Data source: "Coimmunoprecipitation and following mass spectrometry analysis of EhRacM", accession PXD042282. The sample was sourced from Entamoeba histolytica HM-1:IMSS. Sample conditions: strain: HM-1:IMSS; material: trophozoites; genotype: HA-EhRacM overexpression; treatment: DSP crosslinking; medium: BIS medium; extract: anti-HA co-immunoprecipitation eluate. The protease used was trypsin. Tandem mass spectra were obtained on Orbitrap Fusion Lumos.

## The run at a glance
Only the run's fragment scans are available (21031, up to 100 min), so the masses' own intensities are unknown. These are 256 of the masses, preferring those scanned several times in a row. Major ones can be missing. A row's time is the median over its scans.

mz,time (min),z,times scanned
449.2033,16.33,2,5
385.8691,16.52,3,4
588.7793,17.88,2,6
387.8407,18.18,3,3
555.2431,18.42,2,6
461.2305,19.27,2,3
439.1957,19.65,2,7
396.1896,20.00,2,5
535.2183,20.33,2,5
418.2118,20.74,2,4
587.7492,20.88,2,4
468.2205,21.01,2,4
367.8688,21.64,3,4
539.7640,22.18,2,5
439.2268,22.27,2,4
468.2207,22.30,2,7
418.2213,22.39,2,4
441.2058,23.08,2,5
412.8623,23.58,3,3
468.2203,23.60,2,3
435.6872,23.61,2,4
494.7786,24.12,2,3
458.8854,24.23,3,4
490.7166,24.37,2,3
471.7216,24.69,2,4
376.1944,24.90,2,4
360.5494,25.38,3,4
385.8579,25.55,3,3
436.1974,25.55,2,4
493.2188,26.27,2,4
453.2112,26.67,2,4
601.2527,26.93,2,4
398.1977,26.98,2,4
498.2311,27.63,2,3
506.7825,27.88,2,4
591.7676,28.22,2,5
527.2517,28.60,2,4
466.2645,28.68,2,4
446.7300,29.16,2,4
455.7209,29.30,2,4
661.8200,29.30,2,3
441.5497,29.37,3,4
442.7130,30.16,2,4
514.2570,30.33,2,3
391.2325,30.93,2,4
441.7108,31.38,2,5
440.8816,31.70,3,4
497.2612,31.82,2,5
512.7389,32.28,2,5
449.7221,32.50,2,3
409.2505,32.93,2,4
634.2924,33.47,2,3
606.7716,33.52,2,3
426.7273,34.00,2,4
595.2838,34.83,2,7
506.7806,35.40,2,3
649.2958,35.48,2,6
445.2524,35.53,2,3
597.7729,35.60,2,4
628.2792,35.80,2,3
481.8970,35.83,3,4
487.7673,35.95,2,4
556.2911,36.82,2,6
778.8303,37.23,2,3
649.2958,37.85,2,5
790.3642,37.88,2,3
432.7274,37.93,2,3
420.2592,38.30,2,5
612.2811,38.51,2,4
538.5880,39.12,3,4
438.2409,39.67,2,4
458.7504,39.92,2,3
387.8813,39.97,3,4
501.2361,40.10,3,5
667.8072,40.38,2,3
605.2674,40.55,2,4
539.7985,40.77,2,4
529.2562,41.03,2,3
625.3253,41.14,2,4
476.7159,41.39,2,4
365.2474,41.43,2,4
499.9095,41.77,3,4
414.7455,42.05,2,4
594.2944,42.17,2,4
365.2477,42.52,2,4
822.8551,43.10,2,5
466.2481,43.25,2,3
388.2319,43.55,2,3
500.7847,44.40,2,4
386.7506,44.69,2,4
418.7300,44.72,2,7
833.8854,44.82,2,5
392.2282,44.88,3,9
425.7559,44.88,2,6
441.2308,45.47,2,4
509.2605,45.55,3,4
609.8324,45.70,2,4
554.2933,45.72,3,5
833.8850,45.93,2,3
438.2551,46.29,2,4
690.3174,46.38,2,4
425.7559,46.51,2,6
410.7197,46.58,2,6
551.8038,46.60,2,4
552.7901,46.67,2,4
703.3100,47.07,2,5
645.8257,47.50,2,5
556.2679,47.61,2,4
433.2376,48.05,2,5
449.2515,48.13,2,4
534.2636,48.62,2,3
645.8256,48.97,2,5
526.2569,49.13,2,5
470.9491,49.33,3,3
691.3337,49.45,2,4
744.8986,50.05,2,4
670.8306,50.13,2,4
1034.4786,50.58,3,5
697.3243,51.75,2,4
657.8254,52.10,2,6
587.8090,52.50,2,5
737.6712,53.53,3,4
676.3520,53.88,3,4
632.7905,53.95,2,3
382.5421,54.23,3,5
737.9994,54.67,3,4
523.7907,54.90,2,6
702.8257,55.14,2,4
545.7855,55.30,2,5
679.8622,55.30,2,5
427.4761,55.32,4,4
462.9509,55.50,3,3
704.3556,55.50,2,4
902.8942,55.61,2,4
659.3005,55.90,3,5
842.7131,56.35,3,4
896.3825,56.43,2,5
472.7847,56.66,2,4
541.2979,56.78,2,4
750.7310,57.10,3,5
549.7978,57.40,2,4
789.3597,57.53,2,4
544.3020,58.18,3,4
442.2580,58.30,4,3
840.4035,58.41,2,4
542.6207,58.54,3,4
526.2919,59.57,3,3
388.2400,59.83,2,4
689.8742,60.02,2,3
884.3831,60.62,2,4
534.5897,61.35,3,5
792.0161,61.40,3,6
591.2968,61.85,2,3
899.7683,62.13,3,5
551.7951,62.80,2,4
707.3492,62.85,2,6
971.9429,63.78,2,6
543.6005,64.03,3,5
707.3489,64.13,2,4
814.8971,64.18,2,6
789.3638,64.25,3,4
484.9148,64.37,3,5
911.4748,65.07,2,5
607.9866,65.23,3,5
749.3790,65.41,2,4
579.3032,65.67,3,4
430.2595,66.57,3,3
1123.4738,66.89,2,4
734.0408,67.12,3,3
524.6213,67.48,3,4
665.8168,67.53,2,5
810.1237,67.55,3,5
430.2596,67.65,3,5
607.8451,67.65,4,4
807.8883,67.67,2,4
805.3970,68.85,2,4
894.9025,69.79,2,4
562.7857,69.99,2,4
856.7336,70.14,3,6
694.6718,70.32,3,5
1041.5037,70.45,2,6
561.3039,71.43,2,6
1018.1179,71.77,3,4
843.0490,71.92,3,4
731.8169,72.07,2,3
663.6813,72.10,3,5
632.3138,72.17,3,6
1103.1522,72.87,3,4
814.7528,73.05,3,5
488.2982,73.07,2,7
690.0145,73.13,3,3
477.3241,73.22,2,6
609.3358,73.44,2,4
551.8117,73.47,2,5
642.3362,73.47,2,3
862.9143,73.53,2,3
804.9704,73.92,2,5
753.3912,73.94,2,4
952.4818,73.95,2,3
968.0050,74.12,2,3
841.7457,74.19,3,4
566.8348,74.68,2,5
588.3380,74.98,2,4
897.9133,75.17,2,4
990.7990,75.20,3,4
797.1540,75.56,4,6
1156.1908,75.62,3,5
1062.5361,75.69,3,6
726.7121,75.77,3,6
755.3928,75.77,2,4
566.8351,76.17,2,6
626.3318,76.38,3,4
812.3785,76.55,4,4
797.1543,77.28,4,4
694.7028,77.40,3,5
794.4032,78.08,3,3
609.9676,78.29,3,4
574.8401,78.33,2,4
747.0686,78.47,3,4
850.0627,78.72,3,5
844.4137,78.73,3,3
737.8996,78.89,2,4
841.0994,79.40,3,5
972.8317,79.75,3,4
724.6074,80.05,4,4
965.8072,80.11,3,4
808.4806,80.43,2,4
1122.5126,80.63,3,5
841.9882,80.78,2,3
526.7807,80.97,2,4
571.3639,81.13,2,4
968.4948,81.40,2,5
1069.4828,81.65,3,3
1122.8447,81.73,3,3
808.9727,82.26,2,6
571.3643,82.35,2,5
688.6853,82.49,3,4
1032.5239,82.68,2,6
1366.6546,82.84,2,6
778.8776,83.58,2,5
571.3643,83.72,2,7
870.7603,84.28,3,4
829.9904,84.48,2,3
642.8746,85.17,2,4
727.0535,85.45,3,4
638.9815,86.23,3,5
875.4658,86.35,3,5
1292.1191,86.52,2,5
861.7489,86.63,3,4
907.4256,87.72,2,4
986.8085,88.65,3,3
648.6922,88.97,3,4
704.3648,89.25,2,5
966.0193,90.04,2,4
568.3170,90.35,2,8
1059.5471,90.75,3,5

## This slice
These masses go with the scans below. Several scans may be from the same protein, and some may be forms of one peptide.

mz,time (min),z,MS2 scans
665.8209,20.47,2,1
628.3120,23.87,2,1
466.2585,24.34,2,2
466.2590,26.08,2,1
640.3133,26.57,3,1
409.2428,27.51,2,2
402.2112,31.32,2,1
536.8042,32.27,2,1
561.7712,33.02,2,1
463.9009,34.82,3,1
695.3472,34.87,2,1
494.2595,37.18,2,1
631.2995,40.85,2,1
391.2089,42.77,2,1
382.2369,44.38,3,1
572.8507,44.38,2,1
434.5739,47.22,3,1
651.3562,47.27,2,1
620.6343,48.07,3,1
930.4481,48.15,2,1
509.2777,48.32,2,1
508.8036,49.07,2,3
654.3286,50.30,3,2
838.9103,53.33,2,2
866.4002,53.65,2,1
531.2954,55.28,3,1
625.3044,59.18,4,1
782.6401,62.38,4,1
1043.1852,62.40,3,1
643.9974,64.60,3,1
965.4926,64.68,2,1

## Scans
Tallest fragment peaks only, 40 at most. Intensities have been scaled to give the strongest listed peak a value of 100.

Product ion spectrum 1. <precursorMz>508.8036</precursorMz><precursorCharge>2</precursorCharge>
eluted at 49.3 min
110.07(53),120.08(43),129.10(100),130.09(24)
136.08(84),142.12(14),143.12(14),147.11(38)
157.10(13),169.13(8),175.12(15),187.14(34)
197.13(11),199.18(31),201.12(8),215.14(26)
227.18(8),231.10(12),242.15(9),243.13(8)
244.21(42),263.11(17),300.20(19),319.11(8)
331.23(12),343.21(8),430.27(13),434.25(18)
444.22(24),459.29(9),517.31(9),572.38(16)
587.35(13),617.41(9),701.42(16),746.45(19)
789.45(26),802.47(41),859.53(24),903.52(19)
Ions assigned:
* 147.11 = y1+
* 331.23 = y3+
* 459.29 = y4+
* 572.38 = y5+
* 701.42 = y6+
* 802.47 = y7+
* 215.14 = b2+
* 129.10 = y1-H2O+
* 130.09 = y1-NH3+
* 197.13 = b2-H2O+
* 187.14 = a2+
Interpretation: LTTEIQALK [99%]

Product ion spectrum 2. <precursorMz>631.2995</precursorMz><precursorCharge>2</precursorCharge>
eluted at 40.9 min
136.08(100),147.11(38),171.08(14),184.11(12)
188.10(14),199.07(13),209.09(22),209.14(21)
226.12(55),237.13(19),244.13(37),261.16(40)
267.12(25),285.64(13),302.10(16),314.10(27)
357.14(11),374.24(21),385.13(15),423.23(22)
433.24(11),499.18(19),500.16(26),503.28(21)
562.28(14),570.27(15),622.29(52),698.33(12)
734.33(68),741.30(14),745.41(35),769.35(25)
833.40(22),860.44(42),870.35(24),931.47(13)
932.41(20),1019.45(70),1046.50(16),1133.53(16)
Ions assigned:
* 147.11 = y1+
* 261.16 = y2+
* 374.24 = y3+
* 503.28 = y4+
* 745.41 = y6+
* 860.44 = y7+
* 931.47 = y8+
* 1046.50 = y9+
* 1133.53 = y10+
* 244.13 = y2-NH3+
* 199.07 = b2-NH3+
* 314.10 = b3-NH3+
* 385.13 = b4-NH3+
* 499.18 = b5-H2O+
* 500.16 = b5-NH3+
* 741.30 = b7-H2O+
* 870.35 = b8-H2O+
* 188.10 = a2+
* 622.29 = p-H2O++
* 302.10 = internal-DAD
Interpretation: QSDADLEELNK [99%]

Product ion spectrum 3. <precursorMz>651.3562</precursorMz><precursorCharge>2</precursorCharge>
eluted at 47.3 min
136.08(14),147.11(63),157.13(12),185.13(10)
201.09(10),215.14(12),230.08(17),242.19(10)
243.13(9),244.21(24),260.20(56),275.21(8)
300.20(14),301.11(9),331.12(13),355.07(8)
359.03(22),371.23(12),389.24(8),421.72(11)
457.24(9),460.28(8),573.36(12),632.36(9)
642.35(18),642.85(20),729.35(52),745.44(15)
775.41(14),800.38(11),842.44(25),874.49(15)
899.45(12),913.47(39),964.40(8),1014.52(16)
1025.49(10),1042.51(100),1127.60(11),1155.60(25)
Ions assigned:
* 147.11 = y1+
* 260.20 = y2+
* 389.24 = y3+
* 460.28 = y4+
* 573.36 = y5+
* 775.41 = y7+
* 729.35 = b6+
* 842.44 = b7+
* 421.72 = b7++
* 913.47 = b8+
* 457.24 = b8++
* 1042.51 = b9+
* 1155.60 = b10+
* 242.19 = y2-H2O+
* 371.23 = y3-H2O+
* 1025.49 = b9-NH3+
* 1014.52 = a9+
* 1127.60 = a10+
* 642.35 = p-H2O++
* 642.85 = p-NH3++
* 157.13 = internal-IA-CO
* 185.13 = internal-IA
* 201.09 = internal-AE
* 215.14 = internal-LE-CO
* 243.13 = internal-LE
Interpretation: QRLESDIAELK [99%]

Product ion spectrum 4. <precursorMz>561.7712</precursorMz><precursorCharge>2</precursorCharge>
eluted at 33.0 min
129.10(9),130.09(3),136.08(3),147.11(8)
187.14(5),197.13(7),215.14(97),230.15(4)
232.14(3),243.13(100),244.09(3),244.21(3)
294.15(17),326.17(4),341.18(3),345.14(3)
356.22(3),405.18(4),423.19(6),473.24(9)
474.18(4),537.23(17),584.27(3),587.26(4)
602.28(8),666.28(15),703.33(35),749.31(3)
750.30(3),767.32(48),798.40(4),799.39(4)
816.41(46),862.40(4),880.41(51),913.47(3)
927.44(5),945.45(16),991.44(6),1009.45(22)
Ions assigned:
* 147.11 = y1+
* 294.15 = y2+
* 423.19 = y3+
* 537.23 = y4+
* 666.28 = y5+
* 767.32 = y6+
* 880.41 = y7+
* 1009.45 = y8+
* 243.13 = b2+
* 356.22 = b3+
* 129.10 = y1-H2O+
* 130.09 = y1-NH3+
* 230.15 = y2-CH4SO+
* 405.18 = y3-H2O+
* 473.24 = y4-CH4SO+
* 602.28 = y5-CH4SO+
* 703.33 = y6-CH4SO+
* 749.31 = y6-H2O+
* 750.30 = y6-NH3+
* 816.41 = y7-CH4SO+
* 862.40 = y7-H2O+
* 945.45 = y8-CH4SO+
* 991.44 = y8-H2O+
* 215.14 = a2+
* 244.09 = internal-EN
* 345.14 = internal-TEN
* 474.18 = internal-TENE
Interpretation: IEITENEM(ox)K [99%]

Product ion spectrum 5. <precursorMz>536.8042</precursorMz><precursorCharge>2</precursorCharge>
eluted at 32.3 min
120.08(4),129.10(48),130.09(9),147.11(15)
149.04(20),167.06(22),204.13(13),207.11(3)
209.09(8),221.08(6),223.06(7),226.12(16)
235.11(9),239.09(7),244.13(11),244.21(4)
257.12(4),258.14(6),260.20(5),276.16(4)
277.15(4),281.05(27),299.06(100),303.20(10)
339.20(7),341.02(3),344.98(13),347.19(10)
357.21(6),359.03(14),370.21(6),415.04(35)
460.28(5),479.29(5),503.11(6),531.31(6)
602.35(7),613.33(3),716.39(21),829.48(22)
Ions assigned:
* 147.11 = y1+
* 276.16 = y2+
* 347.19 = y3+
* 460.28 = y4+
* 531.31 = y5+
* 602.35 = y6+
* 716.39 = y7+
* 829.48 = y8+
* 479.29 = y9++
* 244.13 = b2+
* 357.21 = b3+
* 613.33 = b6+
* 129.10 = y1-H2O+
* 130.09 = y1-NH3+
* 258.14 = y2-H2O+
* 226.12 = b2-H2O+
* 339.20 = b3-H2O+
* 257.12 = internal-NAA
* 370.21 = internal-LNAA
Interpretation: DKLNAAIAEK [99%]

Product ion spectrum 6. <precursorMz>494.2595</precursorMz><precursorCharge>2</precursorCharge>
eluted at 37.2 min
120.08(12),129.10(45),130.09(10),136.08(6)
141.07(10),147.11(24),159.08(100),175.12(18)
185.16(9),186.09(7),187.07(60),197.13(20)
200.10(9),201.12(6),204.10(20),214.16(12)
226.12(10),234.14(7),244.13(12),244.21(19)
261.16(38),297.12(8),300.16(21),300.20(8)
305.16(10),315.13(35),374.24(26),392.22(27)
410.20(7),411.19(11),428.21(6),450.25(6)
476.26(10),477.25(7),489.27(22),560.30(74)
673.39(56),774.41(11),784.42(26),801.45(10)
Ions assigned:
* 147.11 = y1+
* 261.16 = y2+
* 374.24 = y3+
* 489.27 = y4+
* 560.30 = y5+
* 673.39 = y6+
* 801.45 = y7+
* 187.07 = b2+
* 315.13 = b3+
* 428.21 = b4+
* 129.10 = y1-H2O+
* 130.09 = y1-NH3+
* 244.13 = y2-NH3+
* 784.42 = y7-NH3+
* 392.22 = y7-H2O++
* 297.12 = b3-H2O+
* 410.20 = b4-H2O+
* 411.19 = b4-NH3+
* 159.08 = a2+
* 200.10 = internal-AQ
* 300.16 = internal-IAD
Interpretation: DAQIADLNK [99%]

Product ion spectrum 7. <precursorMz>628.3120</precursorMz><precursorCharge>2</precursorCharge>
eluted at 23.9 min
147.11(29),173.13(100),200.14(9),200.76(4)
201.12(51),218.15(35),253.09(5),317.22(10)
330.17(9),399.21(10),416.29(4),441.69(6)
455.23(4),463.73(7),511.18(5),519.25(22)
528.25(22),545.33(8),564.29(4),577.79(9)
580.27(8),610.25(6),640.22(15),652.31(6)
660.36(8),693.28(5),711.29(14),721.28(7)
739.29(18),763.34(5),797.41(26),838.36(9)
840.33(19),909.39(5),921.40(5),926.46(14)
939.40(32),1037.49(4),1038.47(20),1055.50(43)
Ions assigned:
* 147.11 = y1+
* 218.15 = y2+
* 317.22 = y3+
* 416.29 = y4+
* 545.33 = y5+
* 660.36 = y6+
* 797.41 = y7+
* 399.21 = y7++
* 926.46 = y8+
* 463.73 = y8++
* 1055.50 = y9+
* 528.25 = y9++
* 577.79 = y10++
* 201.12 = b2+
* 330.17 = b3+
* 711.29 = b6+
* 840.33 = b7+
* 939.40 = b8+
* 1038.47 = b9+
* 200.14 = y2-H2O+
* 1037.49 = y9-H2O+
* 519.25 = y9-H2O++
* 693.28 = b6-H2O+
* 921.40 = b8-H2O+
* 173.13 = a2+
* 253.09 = internal-HD
* 511.18 = internal-EEHD
Interpretation: TVEEHDEVVAK [99%]

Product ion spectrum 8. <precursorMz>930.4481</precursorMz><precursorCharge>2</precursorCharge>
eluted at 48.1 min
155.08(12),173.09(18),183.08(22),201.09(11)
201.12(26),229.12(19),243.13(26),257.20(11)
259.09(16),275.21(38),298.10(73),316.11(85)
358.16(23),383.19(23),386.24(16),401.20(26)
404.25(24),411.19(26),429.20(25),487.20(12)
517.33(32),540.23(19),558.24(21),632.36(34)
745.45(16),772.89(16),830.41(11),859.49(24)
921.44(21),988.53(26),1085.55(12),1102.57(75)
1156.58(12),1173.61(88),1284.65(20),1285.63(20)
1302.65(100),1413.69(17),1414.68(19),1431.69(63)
Ions assigned:
* 275.21 = y2+
* 404.25 = y3+
* 517.33 = y4+
* 632.36 = y5+
* 745.45 = y6+
* 859.49 = y7+
* 988.53 = y8+
* 1102.57 = y9+
* 1173.61 = y10+
* 1302.65 = y11+
* 1431.69 = y12+
* 772.89 = y13++
* 830.41 = y14++
* 201.09 = b2+
* 316.11 = b3+
* 429.20 = b4+
* 558.24 = b5+
* 257.20 = y2-H2O+
* 386.24 = y3-H2O+
* 1085.55 = y9-NH3+
* 1156.58 = y10-NH3+
* 1284.65 = y11-H2O+
* 1285.63 = y11-NH3+
* 1413.69 = y12-H2O+
* 1414.68 = y12-NH3+
* 183.08 = b2-H2O+
* 298.10 = b3-H2O+
* 411.19 = b4-H2O+
* 540.23 = b5-H2O+
* 173.09 = a2+
* 401.20 = a4+
* 921.44 = p-H2O++
* 201.12 = internal-DL-CO
* 229.12 = internal-DL
* 243.13 = internal-LE
* 259.09 = internal-EE
* 358.16 = internal-DLE
* 487.20 = internal-DLEE
Interpretation: EADLEEANENLDIEKK [99%]

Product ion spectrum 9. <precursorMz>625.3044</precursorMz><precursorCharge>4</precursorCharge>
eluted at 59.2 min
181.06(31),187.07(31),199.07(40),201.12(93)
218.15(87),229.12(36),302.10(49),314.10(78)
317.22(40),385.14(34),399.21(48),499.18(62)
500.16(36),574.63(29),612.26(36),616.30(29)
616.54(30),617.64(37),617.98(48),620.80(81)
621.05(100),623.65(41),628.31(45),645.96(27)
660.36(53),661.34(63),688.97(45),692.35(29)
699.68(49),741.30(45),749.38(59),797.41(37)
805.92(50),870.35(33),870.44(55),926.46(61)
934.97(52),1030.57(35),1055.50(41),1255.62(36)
Against scan 7, the neutral mass is about 1242.58 Da heavier. The peaks in common include that scan's y2+, y3+, y6+, y7+, y7++, y8+ and y9+.
Ions assigned:
* 218.15 = y2+
* 317.22 = y3+
* 660.36 = y6+
* 797.41 = y7+
* 399.21 = y7++
* 926.46 = y8+
* 1055.50 = y9+
* 1255.62 = y11+
* 628.31 = y11++
* 749.38 = y13++
* 805.92 = y14++
* 870.44 = y15++
* 934.97 = y16++
* 623.65 = y16+++
* 661.34 = y17+++
* 699.68 = y18+++
* 201.12 = y2-NH3+
* 199.07 = b2-NH3+
* 314.10 = b3-NH3+
* 385.14 = b4-NH3+
* 499.18 = b5-H2O+
* 500.16 = b5-NH3+
* 612.26 = b6-H2O+
* 741.30 = b7-H2O+
* 870.35 = b8-H2O+
* 620.80 = p-H2O++++
* 621.05 = p-NH3++++
* 187.07 = internal-DA
* 229.12 = internal-DL
* 302.10 = internal-DAD
Interpretation: QSDADLEELNKTVEEHDEVVAK [99%]

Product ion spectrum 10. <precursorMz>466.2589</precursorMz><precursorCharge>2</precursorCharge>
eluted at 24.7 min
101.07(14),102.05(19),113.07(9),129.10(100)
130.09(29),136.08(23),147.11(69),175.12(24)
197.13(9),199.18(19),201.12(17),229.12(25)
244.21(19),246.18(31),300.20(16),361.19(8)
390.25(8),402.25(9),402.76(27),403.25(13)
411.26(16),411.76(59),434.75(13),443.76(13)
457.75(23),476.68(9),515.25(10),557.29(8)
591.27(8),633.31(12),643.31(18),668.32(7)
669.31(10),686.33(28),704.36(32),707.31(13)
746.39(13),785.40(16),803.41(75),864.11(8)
Ions assigned:
* 147.11 = y1+
* 246.18 = y2+
* 633.31 = y5+
* 746.39 = y6+
* 803.41 = y7+
* 557.29 = b5+
* 686.33 = b6+
* 785.40 = b7+
* 129.10 = y1-H2O+
* 130.09 = y1-NH3+
* 668.32 = b6-H2O+
* 669.31 = b6-NH3+
* 457.75 = p-NH3++
* 102.05 = imm E
Interpretation: KGLEEEVK [99%]

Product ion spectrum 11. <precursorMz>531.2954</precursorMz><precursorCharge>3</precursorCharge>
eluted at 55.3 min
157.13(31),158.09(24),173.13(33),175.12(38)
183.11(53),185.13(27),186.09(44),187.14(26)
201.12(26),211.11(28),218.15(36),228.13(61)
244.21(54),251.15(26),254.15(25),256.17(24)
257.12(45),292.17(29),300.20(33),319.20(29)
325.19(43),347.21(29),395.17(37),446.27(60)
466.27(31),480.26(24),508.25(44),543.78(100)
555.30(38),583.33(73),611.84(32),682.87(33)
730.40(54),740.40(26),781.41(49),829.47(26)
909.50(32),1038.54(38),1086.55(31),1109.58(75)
Ions assigned:
* 218.15 = y2+
* 319.20 = y3+
* 466.27 = y4+
* 781.41 = y7+
* 909.50 = y8+
* 1038.54 = y9+
* 1109.58 = y10+
* 555.30 = y10++
* 611.84 = y11++
* 682.87 = y13++
* 228.13 = b2+
* 201.12 = y2-NH3+
* 211.11 = b2-NH3+
* 256.17 = internal-AAI
* 257.12 = internal-NAA
Interpretation: LNAAIAEKDSIFTAK [99%]

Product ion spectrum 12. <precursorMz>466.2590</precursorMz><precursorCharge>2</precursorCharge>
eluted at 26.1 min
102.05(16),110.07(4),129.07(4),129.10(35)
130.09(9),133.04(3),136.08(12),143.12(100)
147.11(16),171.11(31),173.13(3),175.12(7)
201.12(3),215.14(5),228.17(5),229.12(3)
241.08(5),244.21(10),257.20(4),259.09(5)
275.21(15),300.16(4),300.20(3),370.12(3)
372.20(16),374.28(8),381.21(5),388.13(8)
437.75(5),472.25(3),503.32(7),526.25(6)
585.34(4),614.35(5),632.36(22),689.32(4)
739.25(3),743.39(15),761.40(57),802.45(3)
Ions assigned:
* 147.11 = y1+
* 275.21 = y2+
* 374.28 = y3+
* 503.32 = y4+
* 632.36 = y5+
* 761.40 = y6+
* 381.21 = y6++
* 437.75 = y7++
* 171.11 = b2+
* 300.16 = b3+
* 129.10 = y1-H2O+
* 130.09 = y1-NH3+
* 257.20 = y2-H2O+
* 614.35 = y5-H2O+
* 743.39 = y6-H2O+
* 372.20 = y6-H2O++
* 143.12 = a2+
* 201.12 = internal-EV-CO
* 228.17 = internal-VK
* 229.12 = internal-EV
* 241.08 = internal-EE-H2O
* 259.09 = internal-EE
* 370.12 = internal-EEE-H2O
* 388.13 = internal-EEE
* 102.05 = imm E
Interpretation: GLEEEVKK [99%]

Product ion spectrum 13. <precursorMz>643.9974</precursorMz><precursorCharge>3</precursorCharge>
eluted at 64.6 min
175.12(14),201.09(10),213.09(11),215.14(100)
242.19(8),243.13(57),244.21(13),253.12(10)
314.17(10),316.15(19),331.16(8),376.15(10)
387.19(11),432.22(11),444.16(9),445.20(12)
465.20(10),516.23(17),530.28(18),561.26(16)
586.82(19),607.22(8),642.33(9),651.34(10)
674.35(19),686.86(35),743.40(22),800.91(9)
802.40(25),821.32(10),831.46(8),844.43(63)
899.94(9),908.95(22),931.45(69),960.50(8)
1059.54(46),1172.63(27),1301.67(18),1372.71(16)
Ions assigned:
* 175.12 = y1+
* 432.22 = y3+
* 561.26 = y4+
* 674.35 = y5+
* 802.40 = y6+
* 931.45 = y7+
* 1059.54 = y8+
* 530.28 = y8++
* 1172.63 = y9+
* 586.82 = y9++
* 1301.67 = y10+
* 651.34 = y10++
* 1372.71 = y11+
* 686.86 = y11++
* 743.40 = y12++
* 800.91 = y13++
* 844.43 = y14++
* 908.95 = y15++
* 243.13 = b2+
* 445.20 = b4+
* 642.33 = y10-H2O++
* 899.94 = y15-H2O++
* 215.14 = a2+
* 201.09 = internal-AE
* 242.19 = internal-LK
* 314.17 = internal-IAE
* 316.15 = internal-SDI
* 387.19 = internal-SDIA
Interpretation: LESDIAELKEQLEQER [99%]

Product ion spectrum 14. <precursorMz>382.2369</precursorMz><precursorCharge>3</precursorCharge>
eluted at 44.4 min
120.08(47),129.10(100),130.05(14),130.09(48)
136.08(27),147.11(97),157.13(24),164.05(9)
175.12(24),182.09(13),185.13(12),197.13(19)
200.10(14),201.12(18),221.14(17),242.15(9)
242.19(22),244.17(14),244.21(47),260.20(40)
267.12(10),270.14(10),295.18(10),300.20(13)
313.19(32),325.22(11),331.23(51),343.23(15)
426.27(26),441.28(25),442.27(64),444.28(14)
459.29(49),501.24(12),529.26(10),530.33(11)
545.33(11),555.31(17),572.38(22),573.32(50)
Compared with scan 1, this peptide measures about 128.10 Da heavier. Shared peaks include that scan's y1+, y3+, y4+ and y5+. Moved by the same mass: that scan's b2+ to 343.23 (b3+ here).
Ions assigned:
* 147.11 = y1+
* 260.20 = y2+
* 331.23 = y3+
* 459.29 = y4+
* 572.38 = y5+
* 242.19 = b2+
* 343.23 = b3+
* 444.28 = b4+
* 573.32 = b5+
* 129.10 = y1-H2O+
* 130.09 = y1-NH3+
* 441.28 = y4-H2O+
* 442.27 = y4-NH3+
* 325.22 = b3-H2O+
* 426.27 = b4-H2O+
* 555.31 = b5-H2O+
* 545.33 = a5+
* 157.13 = internal-AL-CO
* 185.13 = internal-AL
* 200.10 = internal-QA
* 242.15 = internal-IQ
* 313.19 = internal-IQA
Interpretation: KLTTEIQALK [99%]

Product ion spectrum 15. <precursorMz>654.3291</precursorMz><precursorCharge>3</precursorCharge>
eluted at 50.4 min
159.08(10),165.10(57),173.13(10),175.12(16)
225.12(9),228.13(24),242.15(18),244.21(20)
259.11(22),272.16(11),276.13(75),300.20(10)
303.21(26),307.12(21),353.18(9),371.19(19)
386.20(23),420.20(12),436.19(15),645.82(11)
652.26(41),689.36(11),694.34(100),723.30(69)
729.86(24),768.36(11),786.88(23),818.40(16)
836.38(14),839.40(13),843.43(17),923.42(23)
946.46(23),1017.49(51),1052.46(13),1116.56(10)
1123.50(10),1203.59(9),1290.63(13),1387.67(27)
Ions assigned:
* 175.12 = y1+
* 689.36 = y5+
* 818.40 = y6+
* 946.46 = y7+
* 1017.49 = y8+
* 1116.56 = y9+
* 1203.59 = y10+
* 1290.63 = y11+
* 645.82 = y11++
* 1387.67 = y12+
* 694.34 = y12++
* 729.86 = y13++
* 786.88 = y14++
* 843.43 = y15++
* 276.13 = b2+
* 259.11 = b2-NH3+
* 228.13 = internal-IN
* 242.15 = internal-QI
* 371.19 = internal-PSSV
Interpretation: FQINAPSSVAQEEEKQR [99%]
Likely also present: TGLNPGNNAAESLASEC(cam)EK [z=3] - b2+ 159.08, b3+ 272.16, b4+ 386.20, y3+ 436.19, y5+ 652.26, y6+ 723.30, b8+ 768.36, y7+ 836.38, b9+ 839.40, y8+ 923.42, y9+ 1052.46, y10+ 1123.50

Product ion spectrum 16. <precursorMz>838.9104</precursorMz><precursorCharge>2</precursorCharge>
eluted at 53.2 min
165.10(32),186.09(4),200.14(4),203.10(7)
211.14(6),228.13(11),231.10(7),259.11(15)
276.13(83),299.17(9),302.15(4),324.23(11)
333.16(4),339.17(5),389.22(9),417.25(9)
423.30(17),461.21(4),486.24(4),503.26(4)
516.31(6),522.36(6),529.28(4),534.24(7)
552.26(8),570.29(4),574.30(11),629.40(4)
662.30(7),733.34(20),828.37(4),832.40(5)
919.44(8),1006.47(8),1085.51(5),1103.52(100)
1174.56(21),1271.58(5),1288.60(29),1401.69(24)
Compared with scan 15, this peptide measures about 284.16 Da lighter. Shared peaks include that scan's b2+. Moved by the same mass: scan 15's y6+ to 534.24 (y4+ here), y7+ to 662.30 (y5+ here), y8+ to 733.34 (y6+ here), y9+ to 832.40 (y7+ here), y10+ to 919.44 (y8+ here).
Ions assigned:
* 534.24 = y4+
* 662.30 = y5+
* 733.34 = y6+
* 832.40 = y7+
* 919.44 = y8+
* 1006.47 = y9+
* 1103.52 = y10+
* 552.26 = y10++
* 1174.56 = y11+
* 1288.60 = y12+
* 276.13 = b2+
* 389.22 = b3+
* 503.26 = b4+
* 574.30 = b5+
* 1085.51 = y10-H2O+
* 1271.58 = y12-NH3+
* 259.11 = b2-NH3+
* 486.24 = b4-NH3+
* 186.09 = internal-NA
* 200.14 = internal-IN-CO
* 228.13 = internal-IN
* 299.17 = internal-INA
* 570.29 = internal-PSSVAQ
Interpretation: FQINAPSSVAQEEEK [99%]

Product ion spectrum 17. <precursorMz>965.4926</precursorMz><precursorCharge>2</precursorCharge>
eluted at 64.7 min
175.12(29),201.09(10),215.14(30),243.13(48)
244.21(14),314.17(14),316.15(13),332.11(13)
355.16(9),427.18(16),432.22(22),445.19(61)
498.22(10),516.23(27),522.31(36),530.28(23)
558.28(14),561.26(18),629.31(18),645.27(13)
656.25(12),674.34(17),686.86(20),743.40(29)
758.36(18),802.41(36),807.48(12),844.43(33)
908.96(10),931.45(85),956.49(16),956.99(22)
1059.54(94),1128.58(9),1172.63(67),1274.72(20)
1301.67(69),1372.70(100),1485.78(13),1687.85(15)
The same neutral mass as scan 13, at another charge and at about the same time. Recurring here: scan 13's y7+, y8+, y9+, y10+, y11+, y11++, y12++ and y14++.
Ions assigned:
* 175.12 = y1+
* 432.22 = y3+
* 561.26 = y4+
* 674.34 = y5+
* 802.41 = y6+
* 931.45 = y7+
* 1059.54 = y8+
* 1172.63 = y9+
* 1301.67 = y10+
* 1372.70 = y11+
* 686.86 = y11++
* 1485.78 = y12+
* 743.40 = y12++
* 1687.85 = y14+
* 844.43 = y14++
* 243.13 = b2+
* 445.19 = b4+
* 558.28 = b5+
* 629.31 = b6+
* 758.36 = b7+
* 1128.58 = b10+
* 427.18 = b4-H2O+
* 215.14 = a2+
* 530.28 = a5+
* 956.49 = p-H2O++
* 201.09 = internal-AE
* 314.17 = internal-IAE
* 316.15 = internal-SDI
* 332.11 = internal-ESD
* 956.99 = p-H2O++ isotope
Interpretation: LESDIAELKEQLEQER [99%]

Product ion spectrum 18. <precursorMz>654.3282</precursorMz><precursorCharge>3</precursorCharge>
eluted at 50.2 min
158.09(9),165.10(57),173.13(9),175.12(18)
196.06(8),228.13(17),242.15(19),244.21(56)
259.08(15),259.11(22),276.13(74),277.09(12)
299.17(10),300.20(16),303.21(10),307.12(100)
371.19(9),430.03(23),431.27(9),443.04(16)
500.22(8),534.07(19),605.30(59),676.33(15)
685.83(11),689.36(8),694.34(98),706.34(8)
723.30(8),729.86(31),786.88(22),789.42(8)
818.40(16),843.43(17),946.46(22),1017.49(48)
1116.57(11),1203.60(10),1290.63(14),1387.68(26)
The same precursor as scan 15 and at about the same time. The peaks in common include scan 15's y9+, y10+, y11+, y12+, y12++, y13++, y14++ and y15++.
Ions assigned:
* 175.12 = y1+
* 431.27 = y3+
* 689.36 = y5+
* 818.40 = y6+
* 946.46 = y7+
* 1017.49 = y8+
* 1116.57 = y9+
* 1203.60 = y10+
* 1290.63 = y11+
* 1387.68 = y12+
* 694.34 = y12++
* 729.86 = y13++
* 786.88 = y14++
* 843.43 = y15++
* 276.13 = b2+
* 158.09 = y1-NH3+
* 685.83 = y12-NH3++
* 259.11 = b2-NH3+
* 228.13 = internal-IN
* 242.15 = internal-QI
* 299.17 = internal-INA
* 371.19 = internal-PSSV
Interpretation: FQINAPSSVAQEEEKQR [99%]

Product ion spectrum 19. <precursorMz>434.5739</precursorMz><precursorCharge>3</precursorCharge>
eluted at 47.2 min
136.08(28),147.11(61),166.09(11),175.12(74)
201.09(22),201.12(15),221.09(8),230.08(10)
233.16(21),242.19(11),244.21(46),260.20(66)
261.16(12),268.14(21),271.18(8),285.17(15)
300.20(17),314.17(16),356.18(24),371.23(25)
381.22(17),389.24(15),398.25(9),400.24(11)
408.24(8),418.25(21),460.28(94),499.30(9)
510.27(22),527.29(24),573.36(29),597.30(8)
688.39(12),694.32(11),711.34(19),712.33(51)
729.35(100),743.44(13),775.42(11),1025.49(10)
The same neutral mass as scan 3, in a different charge state and at about the same time. Recurring here: scan 3's b6+, y1+, y2+, y3+, y4+, y5+ and y7+.
Ions assigned:
* 147.11 = y1+
* 260.20 = y2+
* 389.24 = y3+
* 460.28 = y4+
* 573.36 = y5+
* 688.39 = y6+
* 775.42 = y7+
* 285.17 = b2+
* 398.25 = b3+
* 527.29 = b4+
* 729.35 = b6+
* 242.19 = y2-H2O+
* 371.23 = y3-H2O+
* 268.14 = b2-NH3+
* 381.22 = b3-NH3+
* 510.27 = b4-NH3+
* 597.30 = b5-NH3+
* 711.34 = b6-H2O+
* 712.33 = b6-NH3+
* 356.18 = b6-H2O++
* 1025.49 = b9-NH3+
* 499.30 = a4+
* 201.09 = internal-AE
* 314.17 = internal-IAE
Interpretation: QRLESDIAELK [99%]

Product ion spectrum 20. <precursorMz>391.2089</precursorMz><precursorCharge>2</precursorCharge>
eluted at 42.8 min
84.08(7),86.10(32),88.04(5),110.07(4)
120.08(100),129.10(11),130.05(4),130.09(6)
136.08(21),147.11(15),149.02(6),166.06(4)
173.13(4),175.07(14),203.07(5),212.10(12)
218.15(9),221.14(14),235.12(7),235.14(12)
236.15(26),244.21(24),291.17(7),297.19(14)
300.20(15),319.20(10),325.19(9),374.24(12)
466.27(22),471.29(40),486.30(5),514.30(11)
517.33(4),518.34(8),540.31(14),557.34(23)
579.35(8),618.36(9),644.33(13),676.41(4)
Relative to scan 11, this peptide measures about 810.46 Da lighter. The peaks in common include scan 11's y2+, y3+ and y4+.
Ions assigned:
* 147.11 = y1+
* 218.15 = y2+
* 319.20 = y3+
* 466.27 = y4+
* 579.35 = y5+
* 203.07 = b2+
* 129.10 = y1-H2O+
* 130.09 = y1-NH3+
* 88.04 = a1+
* 175.07 = a2+
* 84.08 = imm K-NH3
* 86.10 = imm L/I
* 120.08 = imm F
Interpretation: DSIFTAK [99%]

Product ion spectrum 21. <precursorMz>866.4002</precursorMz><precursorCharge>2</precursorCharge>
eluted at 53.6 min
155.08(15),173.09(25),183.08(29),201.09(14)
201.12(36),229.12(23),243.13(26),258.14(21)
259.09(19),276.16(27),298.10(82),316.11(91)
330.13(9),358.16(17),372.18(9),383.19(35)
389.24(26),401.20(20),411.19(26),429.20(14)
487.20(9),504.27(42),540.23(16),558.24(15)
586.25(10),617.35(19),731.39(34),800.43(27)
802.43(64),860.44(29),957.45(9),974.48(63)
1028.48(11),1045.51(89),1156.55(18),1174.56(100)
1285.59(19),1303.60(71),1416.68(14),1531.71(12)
Against scan 8, this peptide measures about 128.10 Da lighter. The peaks in common include scan 8's b2+, b3+, b4+ and b5+. Moved by the same mass: scan 8's y3+ to 276.16 (y2+ here), y4+ to 389.24 (y3+ here), y5+ to 504.27 (y4+ here), y6+ to 617.35 (y5+ here), y7+ to 731.39 (y6+ here).
Ions assigned:
* 276.16 = y2+
* 389.24 = y3+
* 504.27 = y4+
* 617.35 = y5+
* 731.39 = y6+
* 860.44 = y7+
* 974.48 = y8+
* 1045.51 = y9+
* 1174.56 = y10+
* 1303.60 = y11+
* 1416.68 = y12+
* 1531.71 = y13+
* 201.09 = b2+
* 316.11 = b3+
* 429.20 = b4+
* 558.24 = b5+
* 258.14 = y2-H2O+
* 957.45 = y8-NH3+
* 1156.55 = y10-H2O+
* 1285.59 = y11-H2O+
* 183.08 = b2-H2O+
* 298.10 = b3-H2O+
* 411.19 = b4-H2O+
* 540.23 = b5-H2O+
* 173.09 = a2+
* 401.20 = a4+
* 201.12 = internal-DL-CO
* 229.12 = internal-DL
* 243.13 = internal-LE
* 259.09 = internal-EE
* 330.13 = internal-EEA
* 358.16 = internal-DLE
* 372.18 = internal-LEE
* 487.20 = internal-DLEE
Interpretation: EADLEEANENLDIEK [99%]

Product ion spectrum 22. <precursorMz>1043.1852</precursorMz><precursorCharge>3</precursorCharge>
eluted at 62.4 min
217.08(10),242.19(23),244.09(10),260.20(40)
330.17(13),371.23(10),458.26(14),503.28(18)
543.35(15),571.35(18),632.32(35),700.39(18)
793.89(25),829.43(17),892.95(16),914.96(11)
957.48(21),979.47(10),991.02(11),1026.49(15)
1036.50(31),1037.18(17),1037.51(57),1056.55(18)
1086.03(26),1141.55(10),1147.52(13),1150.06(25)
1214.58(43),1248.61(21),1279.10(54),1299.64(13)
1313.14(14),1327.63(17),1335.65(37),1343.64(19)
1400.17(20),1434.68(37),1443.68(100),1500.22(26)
Ions assigned:
* 260.20 = y2+
* 503.28 = y4+
* 632.32 = y5+
* 1147.52 = y11+
* 1343.64 = y13+
* 793.89 = y15++
* 914.96 = y17++
* 979.47 = y18++
* 1036.50 = y19++
* 1086.03 = y20++
* 1150.06 = y21++
* 1214.58 = y22++
* 1279.10 = y23++
* 1335.65 = y24++
* 1400.17 = y25++
* 1443.68 = y26++
* 1500.22 = y27++
* 242.19 = b2+
* 458.26 = b4+
* 571.35 = b5+
* 700.39 = b6+
* 829.43 = b7+
* 957.48 = b8+
* 1056.55 = b9+
* 1299.64 = b11+
* 892.95 = b15++
* 991.02 = b17++
* 1248.61 = b23++
* 1313.14 = b24++
* 1434.68 = b26++
* 371.23 = y3-H2O+
* 1141.55 = y21-NH3++
* 543.35 = a5+
* 1037.18 = p-H2O+++
* 1037.51 = p-NH3+++
* 217.08 = internal-SE
* 244.09 = internal-NE
* 330.17 = internal-ISE
Interpretation: KISELEEQVNELESRPVGTGNADENEIK [99%]

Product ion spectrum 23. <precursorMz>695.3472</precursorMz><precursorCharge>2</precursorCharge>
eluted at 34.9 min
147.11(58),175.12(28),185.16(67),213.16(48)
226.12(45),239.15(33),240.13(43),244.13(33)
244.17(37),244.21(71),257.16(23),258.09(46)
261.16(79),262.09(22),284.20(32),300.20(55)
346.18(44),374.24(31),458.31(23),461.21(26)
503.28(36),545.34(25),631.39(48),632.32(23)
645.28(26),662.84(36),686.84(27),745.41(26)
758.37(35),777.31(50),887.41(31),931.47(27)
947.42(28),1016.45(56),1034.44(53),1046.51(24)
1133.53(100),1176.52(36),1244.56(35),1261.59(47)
Against scan 2, this peptide measures about 128.10 Da heavier. The peaks in common include scan 2's y1+, y2+, y3+, y4+, y6+, y8+, y9+ and y10+.
Ions assigned:
* 147.11 = y1+
* 261.16 = y2+
* 374.24 = y3+
* 503.28 = y4+
* 632.32 = y5+
* 745.41 = y6+
* 931.47 = y8+
* 1046.51 = y9+
* 1133.53 = y10+
* 1261.59 = y11+
* 257.16 = b2+
* 645.28 = b6+
* 758.37 = b7+
* 887.41 = b8+
* 1016.45 = b9+
* 244.13 = y2-NH3+
* 1244.56 = y11-NH3+
* 239.15 = b2-H2O+
* 240.13 = b2-NH3+
* 686.84 = p-NH3++
Interpretation: KQSDADLEELNK [99%]

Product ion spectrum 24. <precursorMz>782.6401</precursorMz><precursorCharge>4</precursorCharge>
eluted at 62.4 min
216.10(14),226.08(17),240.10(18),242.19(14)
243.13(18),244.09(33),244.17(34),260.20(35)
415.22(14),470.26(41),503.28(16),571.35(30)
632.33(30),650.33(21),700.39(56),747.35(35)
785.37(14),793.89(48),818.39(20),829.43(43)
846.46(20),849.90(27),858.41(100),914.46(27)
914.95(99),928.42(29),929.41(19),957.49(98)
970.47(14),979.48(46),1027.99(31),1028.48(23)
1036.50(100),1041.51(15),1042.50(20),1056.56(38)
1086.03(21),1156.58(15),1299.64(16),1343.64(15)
Same neutral mass as scan 22, in a different charge state and at about the same time. Recurring here: scan 22's y4+, y5+, y13+, y15++, y17++, y18++, y19++ and y20++.
Ions assigned:
* 260.20 = y2+
* 503.28 = y4+
* 632.33 = y5+
* 747.35 = y6+
* 818.39 = y7+
* 1343.64 = y13+
* 793.89 = y15++
* 858.41 = y16++
* 914.95 = y17++
* 979.48 = y18++
* 1036.50 = y19++
* 1086.03 = y20++
* 242.19 = b2+
* 571.35 = b5+
* 700.39 = b6+
* 829.43 = b7+
* 415.22 = b7++
* 957.49 = b8+
* 1056.56 = b9+
* 1299.64 = b11+
* 650.33 = b11++
* 849.90 = y16-NH3++
* 970.47 = y18-H2O++
* 1027.99 = y19-NH3++
* 216.10 = internal-GTG
* 226.08 = internal-NE-H2O
* 243.13 = internal-EL
* 244.09 = internal-NE
Interpretation: KISELEEQVNELESRPVGTGNADENEIK [99%]
Likely also present: ISGKPASSGEIEFIDDEVPEPK [z=3] - y2+ 244.17, y4+ 470.26, b10+ 914.46, y8+ 928.42, y9+ 1041.51, b12+ 1156.58

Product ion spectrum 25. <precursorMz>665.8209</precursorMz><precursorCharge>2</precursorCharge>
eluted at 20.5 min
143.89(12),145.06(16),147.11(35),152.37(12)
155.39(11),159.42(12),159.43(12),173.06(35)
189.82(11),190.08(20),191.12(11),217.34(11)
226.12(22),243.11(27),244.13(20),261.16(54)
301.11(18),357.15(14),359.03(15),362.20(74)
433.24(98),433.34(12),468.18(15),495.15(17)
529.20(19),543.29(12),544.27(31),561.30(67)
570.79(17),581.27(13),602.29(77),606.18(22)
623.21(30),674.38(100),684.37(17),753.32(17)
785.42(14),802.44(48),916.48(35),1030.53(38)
Ions assigned:
* 147.11 = y1+
* 261.16 = y2+
* 362.20 = y3+
* 433.24 = y4+
* 561.30 = y5+
* 674.38 = y6+
* 802.44 = y7+
* 916.48 = y8+
* 1030.53 = y9+
* 173.06 = b2+
* 301.11 = b3+
* 529.20 = b5+
* 244.13 = y2-NH3+
* 543.29 = y5-H2O+
* 544.27 = y5-NH3+
* 785.42 = y7-NH3+
* 570.79 = y10-H2O++
* 753.32 = b7-NH3+
* 145.06 = a2+
* 243.11 = internal-QN
* 357.15 = internal-QNN
Interpretation: GDQNNQLQATNK [99%]

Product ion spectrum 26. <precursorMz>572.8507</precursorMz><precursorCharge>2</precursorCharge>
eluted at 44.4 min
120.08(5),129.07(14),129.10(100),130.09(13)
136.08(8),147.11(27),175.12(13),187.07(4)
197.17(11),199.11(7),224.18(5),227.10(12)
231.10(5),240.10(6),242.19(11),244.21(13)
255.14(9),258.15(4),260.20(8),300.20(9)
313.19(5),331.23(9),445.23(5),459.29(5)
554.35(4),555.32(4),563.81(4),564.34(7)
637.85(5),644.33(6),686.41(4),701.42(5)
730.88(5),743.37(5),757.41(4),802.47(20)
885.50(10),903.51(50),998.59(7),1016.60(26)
The same neutral mass as scan 14, in a different charge state and at about the same time. Shared peaks include that scan's b2+, y1+, y2+, y3+ and y4+.
Ions assigned:
* 147.11 = y1+
* 260.20 = y2+
* 331.23 = y3+
* 459.29 = y4+
* 701.42 = y6+
* 802.47 = y7+
* 903.51 = y8+
* 1016.60 = y9+
* 242.19 = b2+
* 686.41 = b6+
* 885.50 = b8+
* 998.59 = b9+
* 129.10 = y1-H2O+
* 130.09 = y1-NH3+
* 224.18 = b2-H2O+
* 555.32 = b5-H2O+
* 564.34 = p-NH3++
* 231.10 = internal-TE
* 313.19 = internal-IQA
* 445.23 = internal-LTTE
Interpretation: KLTTEIQALK [99%]

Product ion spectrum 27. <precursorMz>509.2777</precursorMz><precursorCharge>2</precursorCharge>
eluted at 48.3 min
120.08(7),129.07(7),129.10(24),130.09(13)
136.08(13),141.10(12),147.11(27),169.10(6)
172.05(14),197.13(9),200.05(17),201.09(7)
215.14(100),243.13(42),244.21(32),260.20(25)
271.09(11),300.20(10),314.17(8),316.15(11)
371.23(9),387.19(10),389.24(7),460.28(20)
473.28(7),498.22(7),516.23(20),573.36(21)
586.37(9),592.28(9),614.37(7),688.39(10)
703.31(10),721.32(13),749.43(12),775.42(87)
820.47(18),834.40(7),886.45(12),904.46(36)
Against scan 3, the neutral mass is about 284.16 Da lighter. The peaks in common include scan 3's y1+, y2+, y3+, y4+, y5+ and y7+.
Ions assigned:
* 147.11 = y1+
* 260.20 = y2+
* 389.24 = y3+
* 460.28 = y4+
* 573.36 = y5+
* 688.39 = y6+
* 775.42 = y7+
* 904.46 = y8+
* 243.13 = b2+
* 129.10 = y1-H2O+
* 130.09 = y1-NH3+
* 371.23 = y3-H2O+
* 886.45 = y8-H2O+
* 215.14 = a2+
* 201.09 = internal-AE
* 314.17 = internal-IAE
* 316.15 = internal-SDI
* 387.19 = internal-SDIA
Interpretation: LESDIAELK [99%]

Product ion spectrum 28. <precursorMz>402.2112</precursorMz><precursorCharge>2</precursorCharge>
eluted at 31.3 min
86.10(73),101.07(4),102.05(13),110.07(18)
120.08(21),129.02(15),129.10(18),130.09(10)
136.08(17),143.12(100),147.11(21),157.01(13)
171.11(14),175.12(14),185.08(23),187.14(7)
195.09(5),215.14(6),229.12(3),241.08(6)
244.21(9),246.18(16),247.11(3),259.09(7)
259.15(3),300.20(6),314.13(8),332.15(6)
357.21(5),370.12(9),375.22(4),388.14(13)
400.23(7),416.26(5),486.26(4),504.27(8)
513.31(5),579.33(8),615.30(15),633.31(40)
Compared with scan 10, the neutral mass is about 128.10 Da lighter. Recurring here: that scan's y1+, y2+ and y5+.
Ions assigned:
* 147.11 = y1+
* 246.18 = y2+
* 375.22 = y3+
* 504.27 = y4+
* 633.31 = y5+
* 171.11 = b2+
* 129.10 = y1-H2O+
* 130.09 = y1-NH3+
* 357.21 = y3-H2O+
* 486.26 = y4-H2O+
* 615.30 = y5-H2O+
* 143.12 = a2+
* 229.12 = internal-EV
* 241.08 = internal-EE-H2O
* 259.09 = internal-EE
* 370.12 = internal-EEE-H2O
* 388.14 = internal-EEE
* 86.10 = imm L/I
* 102.05 = imm E
Interpretation: GLEEEVK [90%]

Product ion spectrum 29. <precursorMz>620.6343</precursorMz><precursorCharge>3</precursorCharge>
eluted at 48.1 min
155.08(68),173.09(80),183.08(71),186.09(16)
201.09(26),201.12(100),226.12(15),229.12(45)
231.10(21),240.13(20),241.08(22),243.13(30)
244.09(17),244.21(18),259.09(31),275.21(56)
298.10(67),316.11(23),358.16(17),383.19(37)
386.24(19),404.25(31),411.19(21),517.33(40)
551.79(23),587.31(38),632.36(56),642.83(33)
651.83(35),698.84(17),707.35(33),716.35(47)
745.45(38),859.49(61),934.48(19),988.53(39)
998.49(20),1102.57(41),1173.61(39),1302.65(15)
The same neutral mass as scan 8, in a different charge state and at about the same time. Recurring here: that scan's y4+, y5+, y6+, y7+, y8+, y9+, y10+ and y11+.
Ions assigned:
* 275.21 = y2+
* 404.25 = y3+
* 517.33 = y4+
* 632.36 = y5+
* 745.45 = y6+
* 859.49 = y7+
* 988.53 = y8+
* 1102.57 = y9+
* 551.79 = y9++
* 1173.61 = y10+
* 587.31 = y10++
* 1302.65 = y11+
* 651.83 = y11++
* 716.35 = y12++
* 201.09 = b2+
* 316.11 = b3+
* 386.24 = y3-H2O+
* 642.83 = y11-H2O++
* 707.35 = y12-H2O++
* 183.08 = b2-H2O+
* 298.10 = b3-H2O+
* 411.19 = b4-H2O+
* 173.09 = a2+
* 186.09 = internal-AN
* 201.12 = internal-DL-CO
* 229.12 = internal-DL
* 231.10 = internal-EE-CO
* 241.08 = internal-EE-H2O
* 243.13 = internal-LE
* 244.09 = internal-NE
* 259.09 = internal-EE
* 358.16 = internal-DLE
Interpretation: EADLEEANENLDIEKK [99%]

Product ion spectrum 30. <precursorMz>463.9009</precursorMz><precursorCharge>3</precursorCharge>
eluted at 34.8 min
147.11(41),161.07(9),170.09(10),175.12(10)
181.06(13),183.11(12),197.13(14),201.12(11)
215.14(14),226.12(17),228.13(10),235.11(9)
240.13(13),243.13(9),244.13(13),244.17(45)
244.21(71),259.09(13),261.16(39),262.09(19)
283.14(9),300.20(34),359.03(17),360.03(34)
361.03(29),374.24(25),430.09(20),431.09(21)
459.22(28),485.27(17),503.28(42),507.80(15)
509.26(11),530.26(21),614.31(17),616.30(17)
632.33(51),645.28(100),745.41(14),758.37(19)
The same neutral mass as scan 23, at another charge and at about the same time. The peaks in common include that scan's b6+, b7+, y1+, y2+, y3+, y4+, y5+ and y6+.
Ions assigned:
* 147.11 = y1+
* 261.16 = y2+
* 374.24 = y3+
* 503.28 = y4+
* 632.33 = y5+
* 745.41 = y6+
* 459.22 = b4+
* 530.26 = b5+
* 645.28 = b6+
* 758.37 = b7+
* 244.13 = y2-NH3+
* 485.27 = y4-H2O+
* 614.31 = y5-H2O+
* 240.13 = b2-NH3+
* 215.14 = internal-LE-CO
* 228.13 = internal-LN
* 243.13 = internal-LE
* 259.09 = internal-EE
Interpretation: KQSDADLEELNK [99%]

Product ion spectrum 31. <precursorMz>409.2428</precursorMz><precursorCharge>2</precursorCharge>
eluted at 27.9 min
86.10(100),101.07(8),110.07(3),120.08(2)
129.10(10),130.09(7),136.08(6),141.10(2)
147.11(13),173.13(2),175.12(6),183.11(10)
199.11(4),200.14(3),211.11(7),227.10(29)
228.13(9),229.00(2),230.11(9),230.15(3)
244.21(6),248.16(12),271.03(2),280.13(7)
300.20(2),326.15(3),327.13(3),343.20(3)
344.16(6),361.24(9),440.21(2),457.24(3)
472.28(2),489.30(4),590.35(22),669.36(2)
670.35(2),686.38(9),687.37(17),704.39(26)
Ions assigned:
* 147.11 = y1+
* 248.16 = y2+
* 361.24 = y3+
* 489.30 = y4+
* 590.35 = y5+
* 704.39 = y6+
* 228.13 = b2+
* 457.24 = b4+
* 129.10 = y1-H2O+
* 130.09 = y1-NH3+
* 230.15 = y2-H2O+
* 472.28 = y4-NH3+
* 686.38 = y6-H2O+
* 687.37 = y6-NH3+
* 211.11 = b2-NH3+
* 440.21 = b4-NH3+
* 200.14 = a2+
* 230.11 = internal-TQ
* 326.15 = internal-NTQ-H2O
* 343.20 = internal-TQI
* 344.16 = internal-NTQ
* 86.10 = imm L/I
* 101.07 = imm Q
Interpretation: LNTQITK [98%]

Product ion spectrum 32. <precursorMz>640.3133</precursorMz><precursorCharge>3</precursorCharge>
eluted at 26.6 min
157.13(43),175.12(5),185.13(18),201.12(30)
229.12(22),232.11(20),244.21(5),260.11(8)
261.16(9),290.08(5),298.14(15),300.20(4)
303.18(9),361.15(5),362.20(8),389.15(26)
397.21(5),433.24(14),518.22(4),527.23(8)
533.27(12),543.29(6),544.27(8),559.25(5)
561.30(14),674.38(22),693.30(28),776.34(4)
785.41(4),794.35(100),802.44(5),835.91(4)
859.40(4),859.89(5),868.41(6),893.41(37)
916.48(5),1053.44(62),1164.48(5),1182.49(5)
Compared with scan 25, the neutral mass is about 588.29 Da heavier. The peaks in common include that scan's y2+, y3+, y4+, y5+, y6+, y7+ and y8+.
Ions assigned:
* 261.16 = y2+
* 362.20 = y3+
* 433.24 = y4+
* 561.30 = y5+
* 674.38 = y6+
* 802.44 = y7+
* 916.48 = y8+
* 185.13 = b2+
* 559.25 = b10++
* 543.29 = y5-H2O+
* 544.27 = y5-NH3+
* 785.41 = y7-NH3+
* 397.21 = b4-CH4SO+
* 157.13 = a2+
Interpretation: ALEM(ox)KGDQNNQLQATNK [99%]
Likely also present: VEC(cam)VTC(cam)TEQR [z=2] - y1+ 175.12, b2+ 229.12, y2+ 303.18, b3+ 389.15, y4+ 533.27, y5+ 693.30, y6+ 794.35, y7+ 893.41, y8+ 1053.44, y9+ 1182.49

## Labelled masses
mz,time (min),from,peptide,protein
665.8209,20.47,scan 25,GDQNNQLQATNK,Myosin heavy chain (C4LU72)
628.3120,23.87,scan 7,TVEEHDEVVAK,Myosin heavy chain (C4LU72)
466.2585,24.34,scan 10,KGLEEEVK,Myosin heavy chain (C4LU72)
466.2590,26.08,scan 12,GLEEEVKK,Myosin heavy chain (C4LU72)
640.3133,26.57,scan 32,ALEM(ox)KGDQNNQLQATNK,Myosin heavy chain (C4LU72)
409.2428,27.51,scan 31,LNTQITK,Myosin heavy chain (C4LU72)
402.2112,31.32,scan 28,GLEEEVK,Myosin heavy chain (C4LU72)
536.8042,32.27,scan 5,DKLNAAIAEK,Myosin heavy chain (C4LU72)
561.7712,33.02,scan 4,IEITENEM(ox)K,Myosin heavy chain (C4LU72)
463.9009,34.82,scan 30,KQSDADLEELNK,Myosin heavy chain (C4LU72)
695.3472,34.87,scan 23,KQSDADLEELNK,Myosin heavy chain (C4LU72)
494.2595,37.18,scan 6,DAQIADLNK,Myosin heavy chain (C4LU72)
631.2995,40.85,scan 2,QSDADLEELNK,Myosin heavy chain (C4LU72)
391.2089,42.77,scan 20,DSIFTAK,Myosin heavy chain (C4LU72)
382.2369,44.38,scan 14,KLTTEIQALK,Myosin heavy chain (C4LU72)
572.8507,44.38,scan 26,KLTTEIQALK,Myosin heavy chain (C4LU72)
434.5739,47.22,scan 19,QRLESDIAELK,Myosin heavy chain (C4LU72)
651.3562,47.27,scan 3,QRLESDIAELK,Myosin heavy chain (C4LU72)
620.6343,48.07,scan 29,EADLEEANENLDIEKK,Myosin heavy chain (C4LU72)
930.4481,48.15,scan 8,EADLEEANENLDIEKK,Myosin heavy chain (C4LU72)
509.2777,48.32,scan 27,LESDIAELK,Myosin heavy chain (C4LU72)
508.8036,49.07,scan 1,LTTEIQALK,Myosin heavy chain (C4LU72)
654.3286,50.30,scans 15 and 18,FQINAPSSVAQEEEKQR,Myosin heavy chain (C4LU72)
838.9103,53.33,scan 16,FQINAPSSVAQEEEK,Myosin heavy chain (C4LU72)
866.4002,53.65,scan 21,EADLEEANENLDIEK,Myosin heavy chain (C4LU72)
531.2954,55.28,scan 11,LNAAIAEKDSIFTAK,Myosin heavy chain (C4LU72)
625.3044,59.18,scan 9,QSDADLEELNKTVEEHDEVVAK,Myosin heavy chain (C4LU72)
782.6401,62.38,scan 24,KISELEEQVNELESRPVGTGNADENEIK,Myosin heavy chain (C4LU72)
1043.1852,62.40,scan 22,KISELEEQVNELESRPVGTGNADENEIK,Myosin heavy chain (C4LU72)
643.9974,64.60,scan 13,LESDIAELKEQLEQER,Myosin heavy chain (C4LU72)
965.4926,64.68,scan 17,LESDIAELKEQLEQER,Myosin heavy chain (C4LU72)

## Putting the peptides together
- Scans 1, 2, 3, 4, 5, 6, 7, 8, 9, 10, 11, 12, 13, 14, 15, 16, 17, 18, 19, 20, 21, 22, 23, 24, 25, 26, 27, 28, 29, 30, 31 and 32: 25 peptides of Myosin heavy chain (EHI_110180, C4LU72). These scans cover residues 1446-1461, 1482-1528, 1553-1580, 1583-1608, 1621-1629 and 1657-1707 of its 2151 residues.